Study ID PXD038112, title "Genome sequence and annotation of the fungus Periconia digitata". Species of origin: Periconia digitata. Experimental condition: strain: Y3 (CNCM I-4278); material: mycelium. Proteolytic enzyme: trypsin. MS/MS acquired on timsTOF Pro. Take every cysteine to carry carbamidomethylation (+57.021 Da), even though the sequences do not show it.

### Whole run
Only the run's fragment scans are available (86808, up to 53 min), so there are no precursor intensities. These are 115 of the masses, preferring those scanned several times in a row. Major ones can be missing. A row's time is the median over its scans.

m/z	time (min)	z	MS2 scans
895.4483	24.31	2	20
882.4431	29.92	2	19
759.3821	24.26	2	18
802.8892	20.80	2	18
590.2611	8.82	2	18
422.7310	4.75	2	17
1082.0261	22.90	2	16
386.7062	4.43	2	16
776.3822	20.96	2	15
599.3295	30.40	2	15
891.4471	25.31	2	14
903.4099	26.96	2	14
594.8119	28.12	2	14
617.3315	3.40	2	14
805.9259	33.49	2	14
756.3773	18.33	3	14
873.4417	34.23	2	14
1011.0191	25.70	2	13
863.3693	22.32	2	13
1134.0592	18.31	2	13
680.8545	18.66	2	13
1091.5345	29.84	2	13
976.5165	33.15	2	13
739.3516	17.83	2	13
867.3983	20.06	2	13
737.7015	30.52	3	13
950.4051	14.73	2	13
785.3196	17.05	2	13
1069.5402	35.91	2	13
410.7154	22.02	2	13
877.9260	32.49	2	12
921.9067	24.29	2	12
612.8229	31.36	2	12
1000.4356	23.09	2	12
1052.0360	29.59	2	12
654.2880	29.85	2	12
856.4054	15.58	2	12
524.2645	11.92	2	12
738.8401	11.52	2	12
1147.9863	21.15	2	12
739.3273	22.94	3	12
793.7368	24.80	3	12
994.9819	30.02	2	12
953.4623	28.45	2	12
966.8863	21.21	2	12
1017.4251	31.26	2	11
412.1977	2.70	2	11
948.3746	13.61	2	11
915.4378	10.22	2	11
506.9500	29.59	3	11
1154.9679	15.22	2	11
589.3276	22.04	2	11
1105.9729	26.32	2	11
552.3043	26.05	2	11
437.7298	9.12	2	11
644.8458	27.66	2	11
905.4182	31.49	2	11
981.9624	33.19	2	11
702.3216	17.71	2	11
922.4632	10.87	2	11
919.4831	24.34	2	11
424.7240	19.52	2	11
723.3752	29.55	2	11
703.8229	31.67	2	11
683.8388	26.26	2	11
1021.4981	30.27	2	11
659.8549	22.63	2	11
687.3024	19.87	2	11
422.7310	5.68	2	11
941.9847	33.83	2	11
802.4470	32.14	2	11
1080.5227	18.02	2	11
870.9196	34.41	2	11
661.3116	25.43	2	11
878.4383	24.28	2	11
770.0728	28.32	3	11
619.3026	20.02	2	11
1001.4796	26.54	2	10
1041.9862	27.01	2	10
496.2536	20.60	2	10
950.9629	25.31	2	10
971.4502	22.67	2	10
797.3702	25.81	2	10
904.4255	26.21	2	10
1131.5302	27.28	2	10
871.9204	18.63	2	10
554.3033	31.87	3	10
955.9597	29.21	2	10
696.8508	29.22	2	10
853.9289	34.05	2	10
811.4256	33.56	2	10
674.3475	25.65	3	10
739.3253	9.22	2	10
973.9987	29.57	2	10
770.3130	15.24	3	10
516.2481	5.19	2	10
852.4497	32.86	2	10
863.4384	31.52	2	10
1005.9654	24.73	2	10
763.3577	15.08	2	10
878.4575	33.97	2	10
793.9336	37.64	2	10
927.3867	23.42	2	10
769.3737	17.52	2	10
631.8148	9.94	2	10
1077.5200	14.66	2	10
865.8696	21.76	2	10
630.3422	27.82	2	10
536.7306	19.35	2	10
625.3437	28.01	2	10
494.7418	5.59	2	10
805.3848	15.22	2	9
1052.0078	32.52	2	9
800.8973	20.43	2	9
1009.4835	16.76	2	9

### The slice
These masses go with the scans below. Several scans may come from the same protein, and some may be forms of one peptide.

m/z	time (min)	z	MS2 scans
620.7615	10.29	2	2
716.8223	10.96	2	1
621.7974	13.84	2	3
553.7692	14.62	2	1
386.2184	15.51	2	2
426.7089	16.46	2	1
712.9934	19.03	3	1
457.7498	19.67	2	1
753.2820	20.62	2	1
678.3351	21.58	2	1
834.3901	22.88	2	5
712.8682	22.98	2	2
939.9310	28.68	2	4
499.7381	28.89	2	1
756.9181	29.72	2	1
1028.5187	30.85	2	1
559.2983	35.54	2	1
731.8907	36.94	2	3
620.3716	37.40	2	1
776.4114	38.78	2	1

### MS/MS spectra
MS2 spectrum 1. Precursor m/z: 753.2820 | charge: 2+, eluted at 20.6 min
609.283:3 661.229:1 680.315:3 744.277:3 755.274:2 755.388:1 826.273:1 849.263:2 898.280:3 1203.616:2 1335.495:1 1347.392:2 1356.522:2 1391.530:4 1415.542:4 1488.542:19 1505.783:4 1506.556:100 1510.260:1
Interpretation: unknown

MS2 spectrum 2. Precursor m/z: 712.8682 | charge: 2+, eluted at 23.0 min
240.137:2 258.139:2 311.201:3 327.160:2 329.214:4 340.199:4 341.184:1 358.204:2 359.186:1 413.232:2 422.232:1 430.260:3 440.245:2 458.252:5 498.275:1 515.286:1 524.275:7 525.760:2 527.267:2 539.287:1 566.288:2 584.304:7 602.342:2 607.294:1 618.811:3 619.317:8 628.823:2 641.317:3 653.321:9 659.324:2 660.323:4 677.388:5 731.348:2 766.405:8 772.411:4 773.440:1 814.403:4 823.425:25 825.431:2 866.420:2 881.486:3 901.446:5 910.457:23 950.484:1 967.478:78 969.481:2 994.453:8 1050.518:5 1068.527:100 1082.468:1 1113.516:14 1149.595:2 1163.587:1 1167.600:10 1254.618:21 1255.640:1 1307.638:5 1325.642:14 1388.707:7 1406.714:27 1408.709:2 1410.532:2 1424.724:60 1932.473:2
Interpretation: VASVTGSGLEYVSR - 99%
Source protein: Mitochondrial import inner membrane translocase subunit TIM44 (PDIGIT_LOCUS960, A0A9W4U5B5)
Fragment annotation:
240.137 2 b3-H2O+
258.139 2 b3+
311.201 3 ?
327.160 2 ?
329.214 4 ?
340.199 4 ?
341.184 1 ?
358.204 2 ?
359.186 1 ?
413.232 2 ?
422.232 1 ?
430.260 3 a5+
440.245 2 b5-H2O+
458.252 5 b5+
498.275 1 ?
515.286 1 b6+
524.275 7 y4+
525.760 2 y10-H2O++
527.267 2 ?
539.287 1 ?
566.288 2 ?
584.304 7 y11++
602.342 2 ?
607.294 1 ?
618.811 3 y12-H2O++
619.317 8 y12-NH3++
628.823 2 ?
641.317 3 b8-H2O+
653.321 9 y5+
659.324 2 b8+
660.323 4 ?
677.388 5 ?
731.348 2 ?
766.405 8 y6+
772.411 4 b9+
773.440 1 ?
814.403 4 ?
823.425 25 y7+
825.431 2 ?
866.420 2 ?
881.486 3 ?
901.446 5 b10+
910.457 23 y8+
950.484 1 ?
967.478 78 y9+
969.481 2 ?
994.453 8 ?
1050.518 5 y10-H2O+
1068.527 100 y10+
1082.468 1 ?
1113.516 14 ?
1149.595 2 y11-H2O+
1163.587 1 b12+
1167.600 10 y11+
1254.618 21 y12+
1255.640 1 ?
1307.638 5 y13-H2O+
1325.642 14 y13+
1388.707 7 ?
1406.714 27 ?
1408.709 2 ?
1410.532 2 ?
1424.724 60 prec+
1932.473 2 ?

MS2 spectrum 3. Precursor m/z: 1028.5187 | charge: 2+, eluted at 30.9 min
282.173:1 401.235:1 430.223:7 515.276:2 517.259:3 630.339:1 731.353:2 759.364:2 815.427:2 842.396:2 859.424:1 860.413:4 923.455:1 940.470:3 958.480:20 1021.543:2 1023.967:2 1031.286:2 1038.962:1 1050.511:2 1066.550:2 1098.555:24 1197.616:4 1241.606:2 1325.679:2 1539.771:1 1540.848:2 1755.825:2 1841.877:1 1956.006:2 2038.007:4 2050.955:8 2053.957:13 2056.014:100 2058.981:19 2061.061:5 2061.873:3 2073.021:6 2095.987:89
Interpretation: VTVTNDTGAVPWGQLSPGEK - 90%
Source protein: Mitochondrial import inner membrane translocase subunit Tim21 (PDIGIT_LOCUS10242, A0A9W4UK39)
Fragment annotation:
282.173 1 ?
401.235 1 b4+
430.223 7 y4+
515.276 2 b5+
517.259 3 y5+
630.339 1 y6+
731.353 2 b7+
759.364 2 ?
815.427 2 y8+
842.396 2 b9-NH3+
859.424 1 b9+
860.413 4 ?
923.455 1 ?
940.470 3 b10-H2O+
958.480 20 b10+
1021.543 2 ?
1023.967 2 ?
1031.286 2 ?
1038.962 1 ?
1050.511 2 ?
1066.550 2 ?
1098.555 24 y10+
1197.616 4 y11+
1241.606 2 b12+
1325.679 2 y13+
1539.771 1 b15+
1540.848 2 ?
1755.825 2 ?
1841.877 1 ?
1956.006 2 ?
2038.007 4 ?
2050.955 8 ?
2053.957 13 ?
2056.014 100 prec+
2058.981 19 ?
2061.061 5 ?
2061.873 3 ?
2073.021 6 ?
2095.987 89 ?

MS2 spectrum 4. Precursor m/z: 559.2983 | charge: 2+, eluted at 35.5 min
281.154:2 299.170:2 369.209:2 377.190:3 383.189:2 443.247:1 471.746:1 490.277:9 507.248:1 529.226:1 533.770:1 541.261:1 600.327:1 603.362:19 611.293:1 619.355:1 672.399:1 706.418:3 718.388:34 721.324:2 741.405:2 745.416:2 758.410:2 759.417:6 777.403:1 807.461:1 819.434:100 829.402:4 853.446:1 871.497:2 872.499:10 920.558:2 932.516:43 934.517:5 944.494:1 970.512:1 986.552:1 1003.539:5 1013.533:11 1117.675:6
Interpretation: NAITDLIMAR - 99%
Source protein: SWIB-domain-containing protein (PDIGIT_LOCUS14792, A0A9W4UWF3)
Fragment annotation:
281.154 2 b3-H2O+
299.170 2 b3+
369.209 2 ?
377.190 3 y3+
383.189 2 b4-NH3+
443.247 1 int ITDL
471.746 1 ?
490.277 9 y4+
507.248 1 ?
529.226 1 ?
533.770 1 ?
541.261 1 ?
600.327 1 ?
603.362 19 y5+
611.293 1 b6-NH3+
619.355 1 ?
672.399 1 ?
706.418 3 ?
718.388 34 y6+
721.324 2 ?
741.405 2 b7+
745.416 2 ?
758.410 2 ?
759.417 6 ?
777.403 1 ?
807.461 1 ?
819.434 100 y7+
829.402 4 ?
853.446 1 ?
871.497 2 ?
872.499 10 ?
920.558 2 ?
932.516 43 y8+
934.517 5 ?
944.494 1 ?
970.512 1 ?
986.552 1 ?
1003.539 5 ?
1013.533 11 ?
1117.675 6 ?

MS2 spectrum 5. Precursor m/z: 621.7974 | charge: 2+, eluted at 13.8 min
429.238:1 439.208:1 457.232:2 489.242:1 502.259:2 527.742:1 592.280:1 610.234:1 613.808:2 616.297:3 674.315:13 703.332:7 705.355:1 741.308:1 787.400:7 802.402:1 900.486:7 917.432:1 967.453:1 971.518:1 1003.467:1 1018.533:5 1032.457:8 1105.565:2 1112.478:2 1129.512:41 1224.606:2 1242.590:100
Interpretation: IPDDVSNPETR - 99%
Source protein: Mitochondrial import inner membrane translocase subunit TIM44 (PDIGIT_LOCUS960, A0A9W4U5B5)
Fragment annotation:
429.238 1 ?
439.208 1 ?
457.232 2 ?
489.242 1 ?
502.259 2 y4+
527.742 1 ?
592.280 1 ?
610.234 1 ?
613.808 2 ?
616.297 3 y5+
674.315 13 ?
703.332 7 y6+
705.355 1 ?
741.308 1 ?
787.400 7 ?
802.402 1 y7+
900.486 7 ?
917.432 1 y8+
967.453 1 ?
971.518 1 ?
1003.467 1 ?
1018.533 5 ?
1032.457 8 y9+
1105.565 2 ?
1112.478 2 y10-NH3+
1129.512 41 y10+
1224.606 2 ?
1242.590 100 prec+

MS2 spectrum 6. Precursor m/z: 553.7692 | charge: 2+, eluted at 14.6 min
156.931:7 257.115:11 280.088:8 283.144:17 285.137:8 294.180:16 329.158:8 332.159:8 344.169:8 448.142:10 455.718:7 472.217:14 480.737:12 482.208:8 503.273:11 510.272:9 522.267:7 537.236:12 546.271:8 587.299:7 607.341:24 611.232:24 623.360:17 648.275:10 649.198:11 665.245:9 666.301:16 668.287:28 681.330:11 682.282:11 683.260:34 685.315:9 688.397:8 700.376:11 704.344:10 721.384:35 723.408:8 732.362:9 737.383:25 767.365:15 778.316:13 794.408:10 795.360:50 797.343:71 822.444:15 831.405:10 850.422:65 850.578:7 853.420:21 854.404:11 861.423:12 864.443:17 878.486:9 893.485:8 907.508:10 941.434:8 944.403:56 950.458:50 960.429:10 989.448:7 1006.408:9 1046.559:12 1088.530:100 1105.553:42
Interpretation: unknown

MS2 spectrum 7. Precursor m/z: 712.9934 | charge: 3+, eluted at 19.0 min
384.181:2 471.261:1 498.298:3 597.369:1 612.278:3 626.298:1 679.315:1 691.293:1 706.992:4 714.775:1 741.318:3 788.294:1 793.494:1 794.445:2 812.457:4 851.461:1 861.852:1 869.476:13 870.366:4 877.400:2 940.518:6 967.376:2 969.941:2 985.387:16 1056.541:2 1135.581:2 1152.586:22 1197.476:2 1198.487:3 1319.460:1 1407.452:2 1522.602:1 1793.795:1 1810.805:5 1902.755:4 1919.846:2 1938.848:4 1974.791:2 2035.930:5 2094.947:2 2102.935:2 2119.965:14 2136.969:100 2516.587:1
Interpretation: TPQGPMEEDPDAGTNVTLHK - 99%
Source protein: Mitochondrial import inner membrane translocase subunit TIM44 (PDIGIT_LOCUS960, A0A9W4U5B5)
Fragment annotation:
384.181 2 b4+
471.261 1 ?
498.298 3 y4+
597.369 1 y5+
612.278 3 b6+
626.298 1 ?
679.315 1 y19+++
691.293 1 ?
706.992 4 prec-H2O+++
714.775 1 ?
741.318 3 b7+
788.294 1 ?
793.494 1 ?
794.445 2 y7-H2O+
812.457 4 y7+
851.461 1 y8-H2O+
861.852 1 ?
869.476 13 y8+
870.366 4 b8+
877.400 2 y16++
940.518 6 y9+
967.376 2 b9-H2O+
969.941 2 y18++
985.387 16 b9+
1056.541 2 ?
1135.581 2 y11-NH3+
1152.586 22 y11+
1197.476 2 b11+
1198.487 3 ?
1319.460 1 ?
1407.452 2 ?
1522.602 1 b15-H2O+
1793.795 1 y17-NH3+
1810.805 5 y17+
1902.755 4 ?
1919.846 2 ?
1938.848 4 y18+
1974.791 2 ?
2035.930 5 y19+
2094.947 2 ?
2102.935 2 ?
2119.965 14 ?
2136.969 100 prec+
2516.587 1 ?

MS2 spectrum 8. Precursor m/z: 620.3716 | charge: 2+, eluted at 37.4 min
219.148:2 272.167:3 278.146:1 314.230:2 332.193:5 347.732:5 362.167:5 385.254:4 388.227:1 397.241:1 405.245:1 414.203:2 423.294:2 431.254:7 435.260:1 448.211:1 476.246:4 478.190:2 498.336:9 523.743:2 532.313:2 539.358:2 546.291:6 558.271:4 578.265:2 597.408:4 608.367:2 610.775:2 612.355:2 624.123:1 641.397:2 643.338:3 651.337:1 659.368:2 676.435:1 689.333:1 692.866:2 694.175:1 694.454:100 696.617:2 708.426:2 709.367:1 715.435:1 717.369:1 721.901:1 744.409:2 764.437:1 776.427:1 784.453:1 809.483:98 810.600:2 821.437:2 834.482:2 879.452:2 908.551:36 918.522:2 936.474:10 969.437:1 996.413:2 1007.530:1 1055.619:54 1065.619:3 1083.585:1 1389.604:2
Interpretation: AIFVDPVLLPR - 99%
Source protein: AMP-dependent synthetase/ligase domain-containing protein (PDIGIT_LOCUS10333, A0A9W4UK97)
Fragment annotation:
219.148 2 ?
272.167 3 y2+
278.146 1 ?
314.230 2 ?
332.193 5 b3+
347.732 5 y6++
362.167 5 int FVD
385.254 4 y3+
388.227 1 ?
397.241 1 ?
405.245 1 y7++
414.203 2 ?
423.294 2 int PVLL
431.254 7 b4+
435.260 1 ?
448.211 1 ?
476.246 4 ?
478.190 2 ?
498.336 9 y4+
523.743 2 ?
532.313 2 ?
539.358 2 ?
546.291 6 b5+
558.271 4 ?
578.265 2 ?
597.408 4 y5+
608.367 2 ?
610.775 2 ?
612.355 2 ?
624.123 1 ?
641.397 2 ?
643.338 3 b6+
651.337 1 ?
659.368 2 ?
676.435 1 ?
689.333 1 ?
692.866 2 ?
694.175 1 ?
694.454 100 y6+
696.617 2 ?
708.426 2 ?
709.367 1 ?
715.435 1 ?
717.369 1 ?
721.901 1 ?
744.409 2 ?
764.437 1 ?
776.427 1 ?
784.453 1 ?
809.483 98 y7+
810.600 2 ?
821.437 2 ?
834.482 2 ?
879.452 2 ?
908.551 36 y8+
918.522 2 ?
936.474 10 ?
969.437 1 ?
996.413 2 ?
1007.530 1 ?
1055.619 54 y9+
1065.619 3 b10+
1083.585 1 ?
1389.604 2 ?

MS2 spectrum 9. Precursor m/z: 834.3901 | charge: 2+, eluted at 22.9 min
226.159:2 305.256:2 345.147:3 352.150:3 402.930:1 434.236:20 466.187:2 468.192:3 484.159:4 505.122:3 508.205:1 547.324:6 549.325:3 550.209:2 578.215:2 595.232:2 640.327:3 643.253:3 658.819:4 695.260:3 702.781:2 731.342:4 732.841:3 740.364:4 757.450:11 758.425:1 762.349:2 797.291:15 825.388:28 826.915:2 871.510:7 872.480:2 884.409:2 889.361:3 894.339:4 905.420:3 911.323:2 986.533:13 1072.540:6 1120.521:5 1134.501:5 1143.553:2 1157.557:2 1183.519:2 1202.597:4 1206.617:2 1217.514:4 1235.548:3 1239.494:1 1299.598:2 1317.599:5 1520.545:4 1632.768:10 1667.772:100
Interpretation: STYNESDNPLISTAR - 99%
Source protein: Mitochondrial import inner membrane translocase subunit TIM44 (PDIGIT_LOCUS960, A0A9W4U5B5)
Fragment annotation:
226.159 2 ?
305.256 2 ?
345.147 3 ?
352.150 3 b3+
402.930 1 ?
434.236 20 y4+
466.187 2 b4+
468.192 3 ?
484.159 4 ?
505.122 3 ?
508.205 1 int TYNE
547.324 6 y5+
549.325 3 ?
550.209 2 ?
578.215 2 b5-NH3+
595.232 2 b5+
640.327 3 ?
643.253 3 ?
658.819 4 y12++
695.260 3 ?
702.781 2 ?
731.342 4 y13-H2O++
732.841 3 ?
740.364 4 y13++
757.450 11 y7+
758.425 1 ?
762.349 2 ?
797.291 15 b7+
825.388 28 prec-H2O++
826.915 2 ?
871.510 7 y8+
872.480 2 ?
884.409 2 ?
889.361 3 ?
894.339 4 ?
905.420 3 ?
911.323 2 b8+
986.533 13 y9+
1072.540 6 ?
1120.521 5 ?
1134.501 5 ?
1143.553 2 ?
1157.557 2 ?
1183.519 2 ?
1202.597 4 y11+
1206.617 2 ?
1217.514 4 b11-NH3+
1235.548 3 ?
1239.494 1 ?
1299.598 2 y12-NH3+
1317.599 5 ?
1520.545 4 ?
1632.768 10 ?
1667.772 100 prec+

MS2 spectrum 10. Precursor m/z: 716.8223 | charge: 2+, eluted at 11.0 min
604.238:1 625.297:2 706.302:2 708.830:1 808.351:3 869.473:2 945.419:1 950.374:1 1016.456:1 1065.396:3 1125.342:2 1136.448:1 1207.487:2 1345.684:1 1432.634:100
Interpretation: SEISAHGESSWSR - 90%
Source protein: Mitochondrial import inner membrane translocase subunit Tim21 (PDIGIT_LOCUS10242, A0A9W4UK39)
Fragment annotation:
604.238 1 ?
625.297 2 b6+
706.302 2 ?
708.830 1 ?
808.351 3 y7+
869.473 2 ?
945.419 1 y8+
950.374 1 ?
1016.456 1 y9+
1065.396 3 ?
1125.342 2 ?
1136.448 1 ?
1207.487 2 ?
1345.684 1 ?
1432.634 100 ?

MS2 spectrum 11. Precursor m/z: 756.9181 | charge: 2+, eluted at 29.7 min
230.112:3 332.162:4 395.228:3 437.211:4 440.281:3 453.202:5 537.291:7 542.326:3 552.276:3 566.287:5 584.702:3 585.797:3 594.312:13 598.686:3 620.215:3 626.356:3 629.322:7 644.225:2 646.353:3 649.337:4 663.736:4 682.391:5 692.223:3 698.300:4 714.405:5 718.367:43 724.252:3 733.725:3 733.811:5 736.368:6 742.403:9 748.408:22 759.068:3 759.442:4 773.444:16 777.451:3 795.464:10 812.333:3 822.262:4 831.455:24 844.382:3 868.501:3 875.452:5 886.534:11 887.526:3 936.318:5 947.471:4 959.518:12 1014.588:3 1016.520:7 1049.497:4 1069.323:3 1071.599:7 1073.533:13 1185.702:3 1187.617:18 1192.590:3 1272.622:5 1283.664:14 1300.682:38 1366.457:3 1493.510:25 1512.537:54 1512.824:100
Interpretation: LVLNGGGAIAEETLR - 99%
Source protein: AMP-dependent synthetase/ligase domain-containing protein (PDIGIT_LOCUS10333, A0A9W4UK97)
Fragment annotation:
230.112 3 ?
332.162 4 ?
395.228 3 ?
437.211 4 ?
440.281 3 b4+
453.202 5 ?
537.291 7 y11++
542.326 3 ?
552.276 3 ?
566.287 5 ?
584.702 3 ?
585.797 3 y12-NH3++
594.312 13 y12++
598.686 3 ?
620.215 3 ?
626.356 3 ?
629.322 7 y5-H2O+
644.225 2 ?
646.353 3 ?
649.337 4 ?
663.736 4 ?
682.391 5 b8+
692.223 3 ?
698.300 4 ?
714.405 5 ?
718.367 43 y6+
724.252 3 ?
733.725 3 ?
733.811 5 ?
736.368 6 ?
742.403 9 ?
748.408 22 prec-NH3++
759.068 3 ?
759.442 4 ?
773.444 16 ?
777.451 3 b9-H2O+
795.464 10 b9+
812.333 3 ?
822.262 4 ?
831.455 24 y7+
844.382 3 ?
868.501 3 ?
875.452 5 ?
886.534 11 ?
887.526 3 ?
936.318 5 ?
947.471 4 ?
959.518 12 y9+
1014.588 3 ?
1016.520 7 y10+
1049.497 4 ?
1069.323 3 ?
1071.599 7 ?
1073.533 13 ?
1185.702 3 ?
1187.617 18 y12+
1192.590 3 ?
1272.622 5 ?
1283.664 14 y13-NH3+
1300.682 38 y13+
1366.457 3 ?
1493.510 25 ?
1512.537 54 ?
1512.824 100 ?

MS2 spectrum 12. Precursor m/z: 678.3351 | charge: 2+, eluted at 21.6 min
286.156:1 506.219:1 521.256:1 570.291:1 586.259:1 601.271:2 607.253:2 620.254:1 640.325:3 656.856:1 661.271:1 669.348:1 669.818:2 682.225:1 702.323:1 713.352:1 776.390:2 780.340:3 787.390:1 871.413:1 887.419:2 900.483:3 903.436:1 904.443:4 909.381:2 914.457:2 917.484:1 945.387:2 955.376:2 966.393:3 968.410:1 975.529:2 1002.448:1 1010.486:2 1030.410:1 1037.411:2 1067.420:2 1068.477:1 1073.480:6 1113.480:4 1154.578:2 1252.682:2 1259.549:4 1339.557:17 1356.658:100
Interpretation: SNLHQEMDLLR - 90%
Source protein: poly(A)-specific ribonuclease (PDIGIT_LOCUS6989, A0A9W4XV11)
Fragment annotation:
286.156 1 ?
506.219 1 ?
521.256 1 y8++
570.291 1 ?
586.259 1 ?
601.271 2 ?
607.253 2 ?
620.254 1 ?
640.325 3 ?
656.856 1 ?
661.271 1 ?
669.348 1 ?
669.818 2 prec-NH3++
682.225 1 ?
702.323 1 ?
713.352 1 ?
776.390 2 y6+
780.340 3 ?
787.390 1 ?
871.413 1 ?
887.419 2 y7-NH3+
900.483 3 ?
903.436 1 ?
904.443 4 y7+
909.381 2 ?
914.457 2 ?
917.484 1 ?
945.387 2 ?
955.376 2 b8+
966.393 3 ?
968.410 1 ?
975.529 2 ?
1002.448 1 ?
1010.486 2 ?
1030.410 1 ?
1037.411 2 ?
1067.420 2 ?
1068.477 1 b9+
1073.480 6 ?
1113.480 4 ?
1154.578 2 y9+
1252.682 2 ?
1259.549 4 ?
1339.557 17 ?
1356.658 100 ?

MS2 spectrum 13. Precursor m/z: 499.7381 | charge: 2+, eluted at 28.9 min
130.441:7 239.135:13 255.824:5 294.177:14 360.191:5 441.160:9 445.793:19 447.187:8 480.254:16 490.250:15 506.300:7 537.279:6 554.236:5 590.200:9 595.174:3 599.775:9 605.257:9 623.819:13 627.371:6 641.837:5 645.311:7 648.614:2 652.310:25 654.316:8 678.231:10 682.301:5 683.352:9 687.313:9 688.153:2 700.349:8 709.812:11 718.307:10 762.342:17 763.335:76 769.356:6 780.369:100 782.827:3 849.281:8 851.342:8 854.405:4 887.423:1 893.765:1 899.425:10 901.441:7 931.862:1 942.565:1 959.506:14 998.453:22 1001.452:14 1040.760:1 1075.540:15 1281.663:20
Interpretation: AFQDGWFK - 90%
Source protein: AMP-dependent synthetase/ligase domain-containing protein (PDIGIT_LOCUS10333, A0A9W4UK97)
Fragment annotation:
130.441 7 ?
239.135 13 ?
255.824 5 ?
294.177 14 y2+
360.191 5 ?
441.160 9 ?
445.793 19 ?
447.187 8 ?
480.254 16 y3+
490.250 15 ?
506.300 7 ?
537.279 6 y4+
554.236 5 ?
590.200 9 ?
595.174 3 ?
599.775 9 ?
605.257 9 ?
623.819 13 ?
627.371 6 ?
641.837 5 ?
645.311 7 ?
648.614 2 ?
652.310 25 y5+
654.316 8 ?
678.231 10 ?
682.301 5 ?
683.352 9 ?
687.313 9 ?
688.153 2 ?
700.349 8 ?
709.812 11 ?
718.307 10 ?
762.342 17 y6-H2O+
763.335 76 y6-NH3+
769.356 6 ?
780.369 100 y6+
782.827 3 ?
849.281 8 ?
851.342 8 ?
854.405 4 ?
887.423 1 ?
893.765 1 ?
899.425 10 ?
901.441 7 ?
931.862 1 ?
942.565 1 ?
959.506 14 ?
998.453 22 ?
1001.452 14 ?
1040.760 1 ?
1075.540 15 ?
1281.663 20 ?

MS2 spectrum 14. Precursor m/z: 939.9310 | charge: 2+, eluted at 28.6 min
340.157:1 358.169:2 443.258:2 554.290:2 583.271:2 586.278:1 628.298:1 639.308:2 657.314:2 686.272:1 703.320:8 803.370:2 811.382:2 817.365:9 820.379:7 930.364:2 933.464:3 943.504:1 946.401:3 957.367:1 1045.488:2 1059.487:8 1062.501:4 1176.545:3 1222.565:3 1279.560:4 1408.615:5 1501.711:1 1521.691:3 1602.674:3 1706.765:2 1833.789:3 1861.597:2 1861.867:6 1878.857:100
Interpretation: GNSVIEGYLENPEENSK - 99%
Source protein: AMP-dependent synthetase/ligase domain-containing protein (PDIGIT_LOCUS10333, A0A9W4UK97)
Fragment annotation:
340.157 1 b4-H2O+
358.169 2 b4+
443.258 2 ?
554.290 2 ?
583.271 2 b6-NH3+
586.278 1 ?
628.298 1 ?
639.308 2 b7-H2O+
657.314 2 b7+
686.272 1 ?
703.320 8 y6+
803.370 2 ?
811.382 2 ?
817.365 9 y7+
820.379 7 b8+
930.364 2 ?
933.464 3 b9+
943.504 1 ?
946.401 3 y8+
957.367 1 ?
1045.488 2 b10-NH3+
1059.487 8 y9+
1062.501 4 b10+
1176.545 3 b11+
1222.565 3 y10+
1279.560 4 y11+
1408.615 5 y12+
1501.711 1 ?
1521.691 3 y13+
1602.674 3 ?
1706.765 2 ?
1833.789 3 ?
1861.597 2 ?
1861.867 6 ?
1878.857 100 prec+

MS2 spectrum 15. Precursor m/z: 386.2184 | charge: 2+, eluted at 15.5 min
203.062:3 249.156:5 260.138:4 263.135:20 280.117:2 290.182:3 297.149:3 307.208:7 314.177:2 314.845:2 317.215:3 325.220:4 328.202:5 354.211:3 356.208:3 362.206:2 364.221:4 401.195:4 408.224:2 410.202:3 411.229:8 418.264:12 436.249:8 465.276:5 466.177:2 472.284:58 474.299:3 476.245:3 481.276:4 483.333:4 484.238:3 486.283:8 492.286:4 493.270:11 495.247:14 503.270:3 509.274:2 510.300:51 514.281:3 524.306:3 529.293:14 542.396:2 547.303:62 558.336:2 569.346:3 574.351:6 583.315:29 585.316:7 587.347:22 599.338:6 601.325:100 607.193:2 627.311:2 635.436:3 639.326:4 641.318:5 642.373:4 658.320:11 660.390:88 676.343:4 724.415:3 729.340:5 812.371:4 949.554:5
Interpretation: none found

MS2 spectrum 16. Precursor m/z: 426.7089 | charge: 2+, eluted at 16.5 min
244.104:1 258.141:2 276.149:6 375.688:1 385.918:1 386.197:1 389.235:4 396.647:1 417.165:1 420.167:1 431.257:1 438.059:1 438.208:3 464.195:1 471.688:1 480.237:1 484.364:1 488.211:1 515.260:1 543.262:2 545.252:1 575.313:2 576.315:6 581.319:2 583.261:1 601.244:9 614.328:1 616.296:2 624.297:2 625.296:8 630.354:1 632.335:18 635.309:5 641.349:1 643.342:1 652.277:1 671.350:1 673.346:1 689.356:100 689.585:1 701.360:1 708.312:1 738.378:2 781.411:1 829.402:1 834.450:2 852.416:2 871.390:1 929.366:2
Interpretation: YGGWIEK - 85% or another sequence or form - 15%
Source protein: Mitochondrial import inner membrane translocase subunit TIM44 (PDIGIT_LOCUS960, A0A9W4U5B5)
Fragment annotation:
244.104 1 int GW
258.141 2 y2-H2O+
276.149 6 y2+
375.688 1 ?
385.918 1 ?
386.197 1 ?
389.235 4 y3+
396.647 1 ?
417.165 1 ?
420.167 1 ?
431.257 1 ?
438.059 1 ?
438.208 3 ?
464.195 1 b4+
471.688 1 ?
480.237 1 ?
484.364 1 ?
488.211 1 ?
515.260 1 ?
543.262 2 ?
545.252 1 ?
575.313 2 y4+
576.315 6 ?
581.319 2 ?
583.261 1 ?
601.244 9 ?
614.328 1 y5-H2O+
616.296 2 ?
624.297 2 ?
625.296 8 ?
630.354 1 ?
632.335 18 y5+
635.309 5 ?
641.349 1 ?
643.342 1 ?
652.277 1 ?
671.350 1 y6-H2O+
673.346 1 ?
689.356 100 y6+
689.585 1 ?
701.360 1 ?
708.312 1 ?
738.378 2 ?
781.411 1 ?
829.402 1 ?
834.450 2 ?
852.416 2 prec+
871.390 1 ?
929.366 2 ?

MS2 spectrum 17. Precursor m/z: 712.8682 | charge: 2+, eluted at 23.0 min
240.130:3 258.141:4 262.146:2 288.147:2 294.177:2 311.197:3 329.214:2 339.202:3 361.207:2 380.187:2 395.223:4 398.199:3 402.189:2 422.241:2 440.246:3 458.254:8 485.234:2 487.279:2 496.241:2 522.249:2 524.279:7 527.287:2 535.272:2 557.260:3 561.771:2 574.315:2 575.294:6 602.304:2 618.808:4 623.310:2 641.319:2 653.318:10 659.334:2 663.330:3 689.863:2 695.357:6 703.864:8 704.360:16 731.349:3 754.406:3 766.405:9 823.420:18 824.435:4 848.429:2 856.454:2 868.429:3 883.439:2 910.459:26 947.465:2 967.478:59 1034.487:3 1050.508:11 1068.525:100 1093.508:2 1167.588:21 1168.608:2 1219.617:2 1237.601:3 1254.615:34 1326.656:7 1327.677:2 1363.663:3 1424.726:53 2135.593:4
Same precursor as scan 2 and at about the same time. Recurring here: that scan's y5+, y6+, y7+, y8+, y9+, y10+, y11+ and y12+.
Interpretation: VASVTGSGLEYVSR - 99%
Source protein: Mitochondrial import inner membrane translocase subunit TIM44 (PDIGIT_LOCUS960, A0A9W4U5B5)
Fragment annotation:
240.130 3 b3-H2O+
258.141 4 b3+
262.146 2 y2+
288.147 2 ?
294.177 2 ?
311.197 3 ?
329.214 2 ?
339.202 3 b4-H2O+
361.207 2 ?
380.187 2 ?
395.223 4 ?
398.199 3 ?
402.189 2 ?
422.241 2 ?
440.246 3 b5-H2O+
458.254 8 b5+
485.234 2 ?
487.279 2 ?
496.241 2 ?
522.249 2 ?
524.279 7 y4+
527.287 2 ?
535.272 2 ?
557.260 3 ?
561.771 2 ?
574.315 2 a7+
575.294 6 y11-H2O++
602.304 2 b7+
618.808 4 y12-H2O++
623.310 2 ?
641.319 2 b8-H2O+
653.318 10 y5+
659.334 2 b8+
663.330 3 y13++
689.863 2 ?
695.357 6 ?
703.864 8 prec-H2O++
704.360 16 prec-NH3++
731.349 3 ?
754.406 3 b9-H2O+
766.405 9 y6+
823.420 18 y7+
824.435 4 ?
848.429 2 ?
856.454 2 ?
868.429 3 ?
883.439 2 b10-H2O+
910.459 26 y8+
947.465 2 ?
967.478 59 y9+
1034.487 3 ?
1050.508 11 y10-H2O+
1068.525 100 y10+
1093.508 2 ?
1167.588 21 y11+
1168.608 2 ?
1219.617 2 ?
1237.601 3 y12-NH3+
1254.615 34 y12+
1326.656 7 ?
1327.677 2 ?
1363.663 3 ?
1424.726 53 prec+
2135.593 4 ?

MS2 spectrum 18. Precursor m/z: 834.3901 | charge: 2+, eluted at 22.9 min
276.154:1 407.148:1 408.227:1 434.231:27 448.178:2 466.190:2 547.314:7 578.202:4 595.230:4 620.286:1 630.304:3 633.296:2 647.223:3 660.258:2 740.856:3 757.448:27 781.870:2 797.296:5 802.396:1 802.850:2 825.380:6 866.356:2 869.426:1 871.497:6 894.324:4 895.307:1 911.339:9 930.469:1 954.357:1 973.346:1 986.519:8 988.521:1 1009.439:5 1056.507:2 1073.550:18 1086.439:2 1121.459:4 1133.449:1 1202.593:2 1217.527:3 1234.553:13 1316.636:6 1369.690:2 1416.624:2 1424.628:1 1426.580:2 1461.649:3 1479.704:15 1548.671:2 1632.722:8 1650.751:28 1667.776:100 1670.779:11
The same precursor as scan 9 and at about the same time. The peaks in common include scan 9's b7+, b8+, y4+, y5+, y7+, y8+, y9+ and y11+.
Interpretation: STYNESDNPLISTAR - 99%
Source protein: Mitochondrial import inner membrane translocase subunit TIM44 (PDIGIT_LOCUS960, A0A9W4U5B5)
Fragment annotation:
276.154 1 ?
407.148 1 ?
408.227 1 ?
434.231 27 y4+
448.178 2 b4-H2O+
466.190 2 b4+
547.314 7 y5+
578.202 4 b5-NH3+
595.230 4 b5+
620.286 1 ?
630.304 3 ?
633.296 2 ?
647.223 3 ?
660.258 2 ?
740.856 3 ?
757.448 27 y7+
781.870 2 y14-H2O++
797.296 5 b7+
802.396 1 ?
802.850 2 ?
825.380 6 prec-H2O++
866.356 2 ?
869.426 1 ?
871.497 6 y8+
894.324 4 b8-NH3+
895.307 1 ?
911.339 9 b8+
930.469 1 ?
954.357 1 ?
973.346 1 ?
986.519 8 y9+
988.521 1 ?
1009.439 5 ?
1056.507 2 y10-NH3+
1073.550 18 y10+
1086.439 2 ?
1121.459 4 b10+
1133.449 1 ?
1202.593 2 y11+
1217.527 3 b11-NH3+
1234.553 13 b11+
1316.636 6 y12+
1369.690 2 ?
1416.624 2 ?
1424.628 1 ?
1426.580 2 ?
1461.649 3 ?
1479.704 15 y13+
1548.671 2 ?
1632.722 8 ?
1650.751 28 ?
1667.776 100 prec+
1670.779 11 ?

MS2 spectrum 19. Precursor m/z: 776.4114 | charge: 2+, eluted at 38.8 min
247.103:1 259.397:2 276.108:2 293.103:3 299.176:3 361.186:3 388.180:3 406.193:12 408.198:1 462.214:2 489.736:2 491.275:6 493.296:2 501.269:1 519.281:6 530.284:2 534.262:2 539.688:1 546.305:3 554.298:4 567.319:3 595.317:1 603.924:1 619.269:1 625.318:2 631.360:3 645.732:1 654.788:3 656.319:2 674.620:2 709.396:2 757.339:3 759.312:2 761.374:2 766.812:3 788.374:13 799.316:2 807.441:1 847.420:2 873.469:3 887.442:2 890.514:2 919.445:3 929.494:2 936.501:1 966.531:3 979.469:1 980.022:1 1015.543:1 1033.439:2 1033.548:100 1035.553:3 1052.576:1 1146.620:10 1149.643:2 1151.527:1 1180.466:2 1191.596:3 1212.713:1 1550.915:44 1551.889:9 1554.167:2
Interpretation: EYILPEVLDAYVK - 90%
Source protein: Mitochondrial import inner membrane translocase subunit TIM44 (PDIGIT_LOCUS960, A0A9W4U5B5)
Fragment annotation:
247.103 1 ?
259.397 2 ?
276.108 2 ?
293.103 3 ?
299.176 3 ?
361.186 3 ?
388.180 3 b3-H2O+
406.193 12 b3+
408.198 1 ?
462.214 2 ?
489.736 2 ?
491.275 6 ?
493.296 2 ?
501.269 1 b4-H2O+
519.281 6 b4+
530.284 2 ?
534.262 2 ?
539.688 1 ?
546.305 3 ?
554.298 4 ?
567.319 3 ?
595.317 1 y5+
603.924 1 ?
619.269 1 ?
625.318 2 int PEVLDA
631.360 3 ?
645.732 1 ?
654.788 3 ?
656.319 2 ?
674.620 2 ?
709.396 2 ?
757.339 3 ?
759.312 2 ?
761.374 2 ?
766.812 3 ?
788.374 13 ?
799.316 2 ?
807.441 1 y7+
847.420 2 ?
873.469 3 ?
887.442 2 ?
890.514 2 ?
919.445 3 ?
929.494 2 ?
936.501 1 y8+
966.531 3 ?
979.469 1 ?
980.022 1 ?
1015.543 1 y9-H2O+
1033.439 2 ?
1033.548 100 y9+
1035.553 3 ?
1052.576 1 ?
1146.620 10 y10+
1149.643 2 ?
1151.527 1 ?
1180.466 2 ?
1191.596 3 ?
1212.713 1 ?
1550.915 44 ?
1551.889 9 ?
1554.167 2 ?

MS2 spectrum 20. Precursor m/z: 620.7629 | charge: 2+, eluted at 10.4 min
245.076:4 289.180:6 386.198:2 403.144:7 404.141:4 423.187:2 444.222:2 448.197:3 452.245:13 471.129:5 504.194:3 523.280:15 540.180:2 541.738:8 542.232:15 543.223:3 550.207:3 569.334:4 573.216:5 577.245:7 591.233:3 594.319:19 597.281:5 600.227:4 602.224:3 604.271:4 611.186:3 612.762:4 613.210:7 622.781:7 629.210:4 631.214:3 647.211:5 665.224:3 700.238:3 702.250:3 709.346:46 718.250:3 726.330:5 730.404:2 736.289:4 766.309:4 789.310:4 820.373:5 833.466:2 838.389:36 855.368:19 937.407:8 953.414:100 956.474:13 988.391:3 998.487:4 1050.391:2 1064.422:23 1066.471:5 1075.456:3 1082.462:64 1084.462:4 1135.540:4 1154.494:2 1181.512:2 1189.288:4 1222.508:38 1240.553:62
Interpretation: SAEDEDAAYAAK - 99%
Source protein: SWIB-domain-containing protein (PDIGIT_LOCUS14792, A0A9W4UWF3)
Fragment annotation:
245.076 4 int ED
289.180 6 y3+
386.198 2 ?
403.144 7 b4+
404.141 4 ?
423.187 2 ?
444.222 2 ?
448.197 3 ?
452.245 13 y4+
471.129 5 ?
504.194 3 ?
523.280 15 y5+
540.180 2 ?
541.738 8 y10++
542.232 15 ?
543.223 3 ?
550.207 3 ?
569.334 4 ?
573.216 5 ?
577.245 7 y11++
591.233 3 ?
594.319 19 y6+
597.281 5 ?
600.227 4 ?
602.224 3 ?
604.271 4 ?
611.186 3 ?
612.762 4 ?
613.210 7 ?
622.781 7 ?
629.210 4 b6-H2O+
631.214 3 ?
647.211 5 b6+
665.224 3 ?
700.238 3 b7-H2O+
702.250 3 ?
709.346 46 y7+
718.250 3 b7+
726.330 5 ?
730.404 2 ?
736.289 4 ?
766.309 4 ?
789.310 4 ?
820.373 5 y8-H2O+
833.466 2 ?
838.389 36 y8+
855.368 19 ?
937.407 8 ?
953.414 100 y9+
956.474 13 ?
988.391 3 ?
998.487 4 ?
1050.391 2 ?
1064.422 23 ?
1066.471 5 ?
1075.456 3 ?
1082.462 64 y10+
1084.462 4 ?
1135.540 4 ?
1154.494 2 ?
1181.512 2 ?
1189.288 4 ?
1222.508 38 ?
1240.553 62 ?

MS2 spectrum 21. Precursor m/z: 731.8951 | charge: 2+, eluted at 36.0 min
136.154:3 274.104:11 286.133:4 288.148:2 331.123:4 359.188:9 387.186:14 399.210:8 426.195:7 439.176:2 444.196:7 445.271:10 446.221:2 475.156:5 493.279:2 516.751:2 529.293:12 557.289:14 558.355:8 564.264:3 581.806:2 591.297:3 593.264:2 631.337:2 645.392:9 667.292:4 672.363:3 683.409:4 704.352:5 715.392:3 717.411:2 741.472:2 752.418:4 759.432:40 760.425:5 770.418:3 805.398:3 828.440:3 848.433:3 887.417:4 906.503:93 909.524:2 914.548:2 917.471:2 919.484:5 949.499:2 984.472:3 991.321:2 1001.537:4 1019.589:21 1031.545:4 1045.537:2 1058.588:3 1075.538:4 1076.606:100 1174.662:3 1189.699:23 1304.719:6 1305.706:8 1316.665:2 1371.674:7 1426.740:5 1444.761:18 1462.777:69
Interpretation: TGDIGLFNSLGQLK - 99%
Source protein: AMP-dependent synthetase/ligase domain-containing protein (PDIGIT_LOCUS10333, A0A9W4UK97)
Fragment annotation:
136.154 3 ?
274.104 11 b3+
286.133 4 ?
288.148 2 ?
331.123 4 ?
359.188 9 ?
387.186 14 b4+
399.210 8 ?
426.195 7 b5-H2O+
439.176 2 ?
444.196 7 ?
445.271 10 y4+
446.221 2 ?
475.156 5 ?
493.279 2 ?
516.751 2 ?
529.293 12 a6+
557.289 14 b6+
558.355 8 y5+
564.264 3 ?
581.806 2 ?
591.297 3 ?
593.264 2 ?
631.337 2 ?
645.392 9 y6+
667.292 4 ?
672.363 3 y13-H2O++
683.409 4 ?
704.352 5 b7+
715.392 3 ?
717.411 2 ?
741.472 2 ?
752.418 4 ?
759.432 40 y7+
760.425 5 ?
770.418 3 ?
805.398 3 ?
828.440 3 ?
848.433 3 ?
887.417 4 b9-H2O+
906.503 93 y8+
909.524 2 ?
914.548 2 ?
917.471 2 ?
919.484 5 ?
949.499 2 ?
984.472 3 ?
991.321 2 ?
1001.537 4 ?
1019.589 21 y9+
1031.545 4 ?
1045.537 2 ?
1058.588 3 y10-H2O+
1075.538 4 b11+
1076.606 100 y10+
1174.662 3 ?
1189.699 23 y11+
1304.719 6 y12+
1305.706 8 ?
1316.665 2 b13+
1371.674 7 ?
1426.740 5 ?
1444.761 18 ?
1462.777 69 prec+

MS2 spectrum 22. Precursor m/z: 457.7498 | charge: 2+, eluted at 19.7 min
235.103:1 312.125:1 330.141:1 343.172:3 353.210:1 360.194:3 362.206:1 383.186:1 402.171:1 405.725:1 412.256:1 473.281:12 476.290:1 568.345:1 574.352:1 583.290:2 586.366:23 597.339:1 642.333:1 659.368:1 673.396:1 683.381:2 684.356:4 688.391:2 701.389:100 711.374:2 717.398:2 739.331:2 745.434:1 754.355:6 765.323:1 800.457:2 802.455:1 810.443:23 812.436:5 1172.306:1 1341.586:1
Interpretation: NVDILNAR - 99%
Source protein: Mitochondrial import inner membrane translocase subunit TIM44 (PDIGIT_LOCUS960, A0A9W4U5B5)
Fragment annotation:
235.103 1 ?
312.125 1 ?
330.141 1 ?
343.172 3 y3-NH3+
353.210 1 ?
360.194 3 y3+
362.206 1 ?
383.186 1 ?
402.171 1 ?
405.725 1 ?
412.256 1 int ILNA
473.281 12 y4+
476.290 1 ?
568.345 1 ?
574.352 1 ?
583.290 2 ?
586.366 23 y5+
597.339 1 ?
642.333 1 ?
659.368 1 ?
673.396 1 ?
683.381 2 y6-H2O+
684.356 4 y6-NH3+
688.391 2 ?
701.389 100 y6+
711.374 2 ?
717.398 2 ?
739.331 2 ?
745.434 1 ?
754.355 6 ?
765.323 1 ?
800.457 2 y7+
802.455 1 ?
810.443 23 ?
812.436 5 ?
1172.306 1 ?
1341.586 1 ?

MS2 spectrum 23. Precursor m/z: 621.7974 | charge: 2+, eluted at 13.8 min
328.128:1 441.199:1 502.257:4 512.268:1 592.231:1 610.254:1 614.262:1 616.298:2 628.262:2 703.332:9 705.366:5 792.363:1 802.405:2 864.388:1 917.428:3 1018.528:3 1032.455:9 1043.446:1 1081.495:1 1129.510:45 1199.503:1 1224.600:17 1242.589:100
The same precursor as scan 5 and at about the same time. Recurring here: scan 5's y4+, y5+, y6+, y7+, y8+, y9+ and y10+.
Interpretation: IPDDVSNPETR - 99%
Source protein: Mitochondrial import inner membrane translocase subunit TIM44 (PDIGIT_LOCUS960, A0A9W4U5B5)
Fragment annotation:
328.128 1 ?
441.199 1 b4+
502.257 4 y4+
512.268 1 ?
592.231 1 ?
610.254 1 ?
614.262 1 ?
616.298 2 y5+
628.262 2 ?
703.332 9 y6+
705.366 5 ?
792.363 1 ?
802.405 2 y7+
864.388 1 ?
917.428 3 y8+
1018.528 3 ?
1032.455 9 y9+
1043.446 1 ?
1081.495 1 ?
1129.510 45 y10+
1199.503 1 ?
1224.600 17 ?
1242.589 100 prec+

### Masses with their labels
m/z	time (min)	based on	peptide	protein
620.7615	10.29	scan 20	SAEDEDAAYAAK	SWIB-domain-containing protein (A0A9W4UWF3)
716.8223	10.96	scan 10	SEISAHGESSWSR	Mitochondrial import inner membrane translocase subunit Tim21 (A0A9W4UK39)
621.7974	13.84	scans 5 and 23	IPDDVSNPETR	Mitochondrial import inner membrane translocase subunit TIM44 (A0A9W4U5B5)
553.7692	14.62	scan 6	unknown	-
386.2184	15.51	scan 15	unknown	-
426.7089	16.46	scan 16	YGGWIEK	Mitochondrial import inner membrane translocase subunit TIM44 (A0A9W4U5B5)
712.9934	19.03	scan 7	TPQGPMEEDPDAGTNVTLHK	Mitochondrial import inner membrane translocase subunit TIM44 (A0A9W4U5B5)
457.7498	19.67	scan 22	NVDILNAR	Mitochondrial import inner membrane translocase subunit TIM44 (A0A9W4U5B5)
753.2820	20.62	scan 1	unknown	-
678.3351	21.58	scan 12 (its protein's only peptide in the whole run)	SNLHQEMDLLR	poly(A)-specific ribonuclease (A0A9W4XV11) (rests on one peptide)
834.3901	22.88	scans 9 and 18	STYNESDNPLISTAR	Mitochondrial import inner membrane translocase subunit TIM44 (A0A9W4U5B5)
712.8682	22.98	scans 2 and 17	VASVTGSGLEYVSR	Mitochondrial import inner membrane translocase subunit TIM44 (A0A9W4U5B5)
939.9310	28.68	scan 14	GNSVIEGYLENPEENSK	AMP-dependent synthetase/ligase domain-containing protein (A0A9W4UK97)
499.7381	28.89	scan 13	AFQDGWFK	AMP-dependent synthetase/ligase domain-containing protein (A0A9W4UK97)
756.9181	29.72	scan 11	LVLNGGGAIAEETLR	AMP-dependent synthetase/ligase domain-containing protein (A0A9W4UK97)
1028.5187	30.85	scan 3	VTVTNDTGAVPWGQLSPGEK	Mitochondrial import inner membrane translocase subunit Tim21 (A0A9W4UK39)
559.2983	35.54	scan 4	NAITDLIMAR	SWIB-domain-containing protein (A0A9W4UWF3)
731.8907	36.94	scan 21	TGDIGLFNSLGQLK	AMP-dependent synthetase/ligase domain-containing protein (A0A9W4UK97)
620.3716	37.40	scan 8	AIFVDPVLLPR	AMP-dependent synthetase/ligase domain-containing protein (A0A9W4UK97)
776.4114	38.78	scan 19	EYILPEVLDAYVK	Mitochondrial import inner membrane translocase subunit TIM44 (A0A9W4U5B5)

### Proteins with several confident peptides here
- Scans 2, 5, 7, 9, 16, 17, 18, 19, 22 and 23: 7 peptides of Mitochondrial import inner membrane translocase subunit TIM44 (PDIGIT_LOCUS960, A0A9W4U5B5). These scans cover residues 301-314, 337-343, 365-384, 410-424, 464-476, 517-524 and 574-584 of its 599 residues.
- Scans 3 and 10: 2 peptides of Mitochondrial import inner membrane translocase subunit Tim21 (PDIGIT_LOCUS10242, A0A9W4UK39). These scans cover residues 72-91 and 154-166 of its 253 residues.
- Scans 4 and 20: 2 peptides of SWIB-domain-containing protein (PDIGIT_LOCUS14792, A0A9W4UWF3). These scans cover residues 51-60 and 120-131 of its 279 residues.
- Scans 8, 11, 13, 14 and 21: 5 peptides of AMP-dependent synthetase/ligase domain-containing protein (PDIGIT_LOCUS10333, A0A9W4UK97). These scans cover residues 187-197, 427-441 and 510-548 of its 693 residues.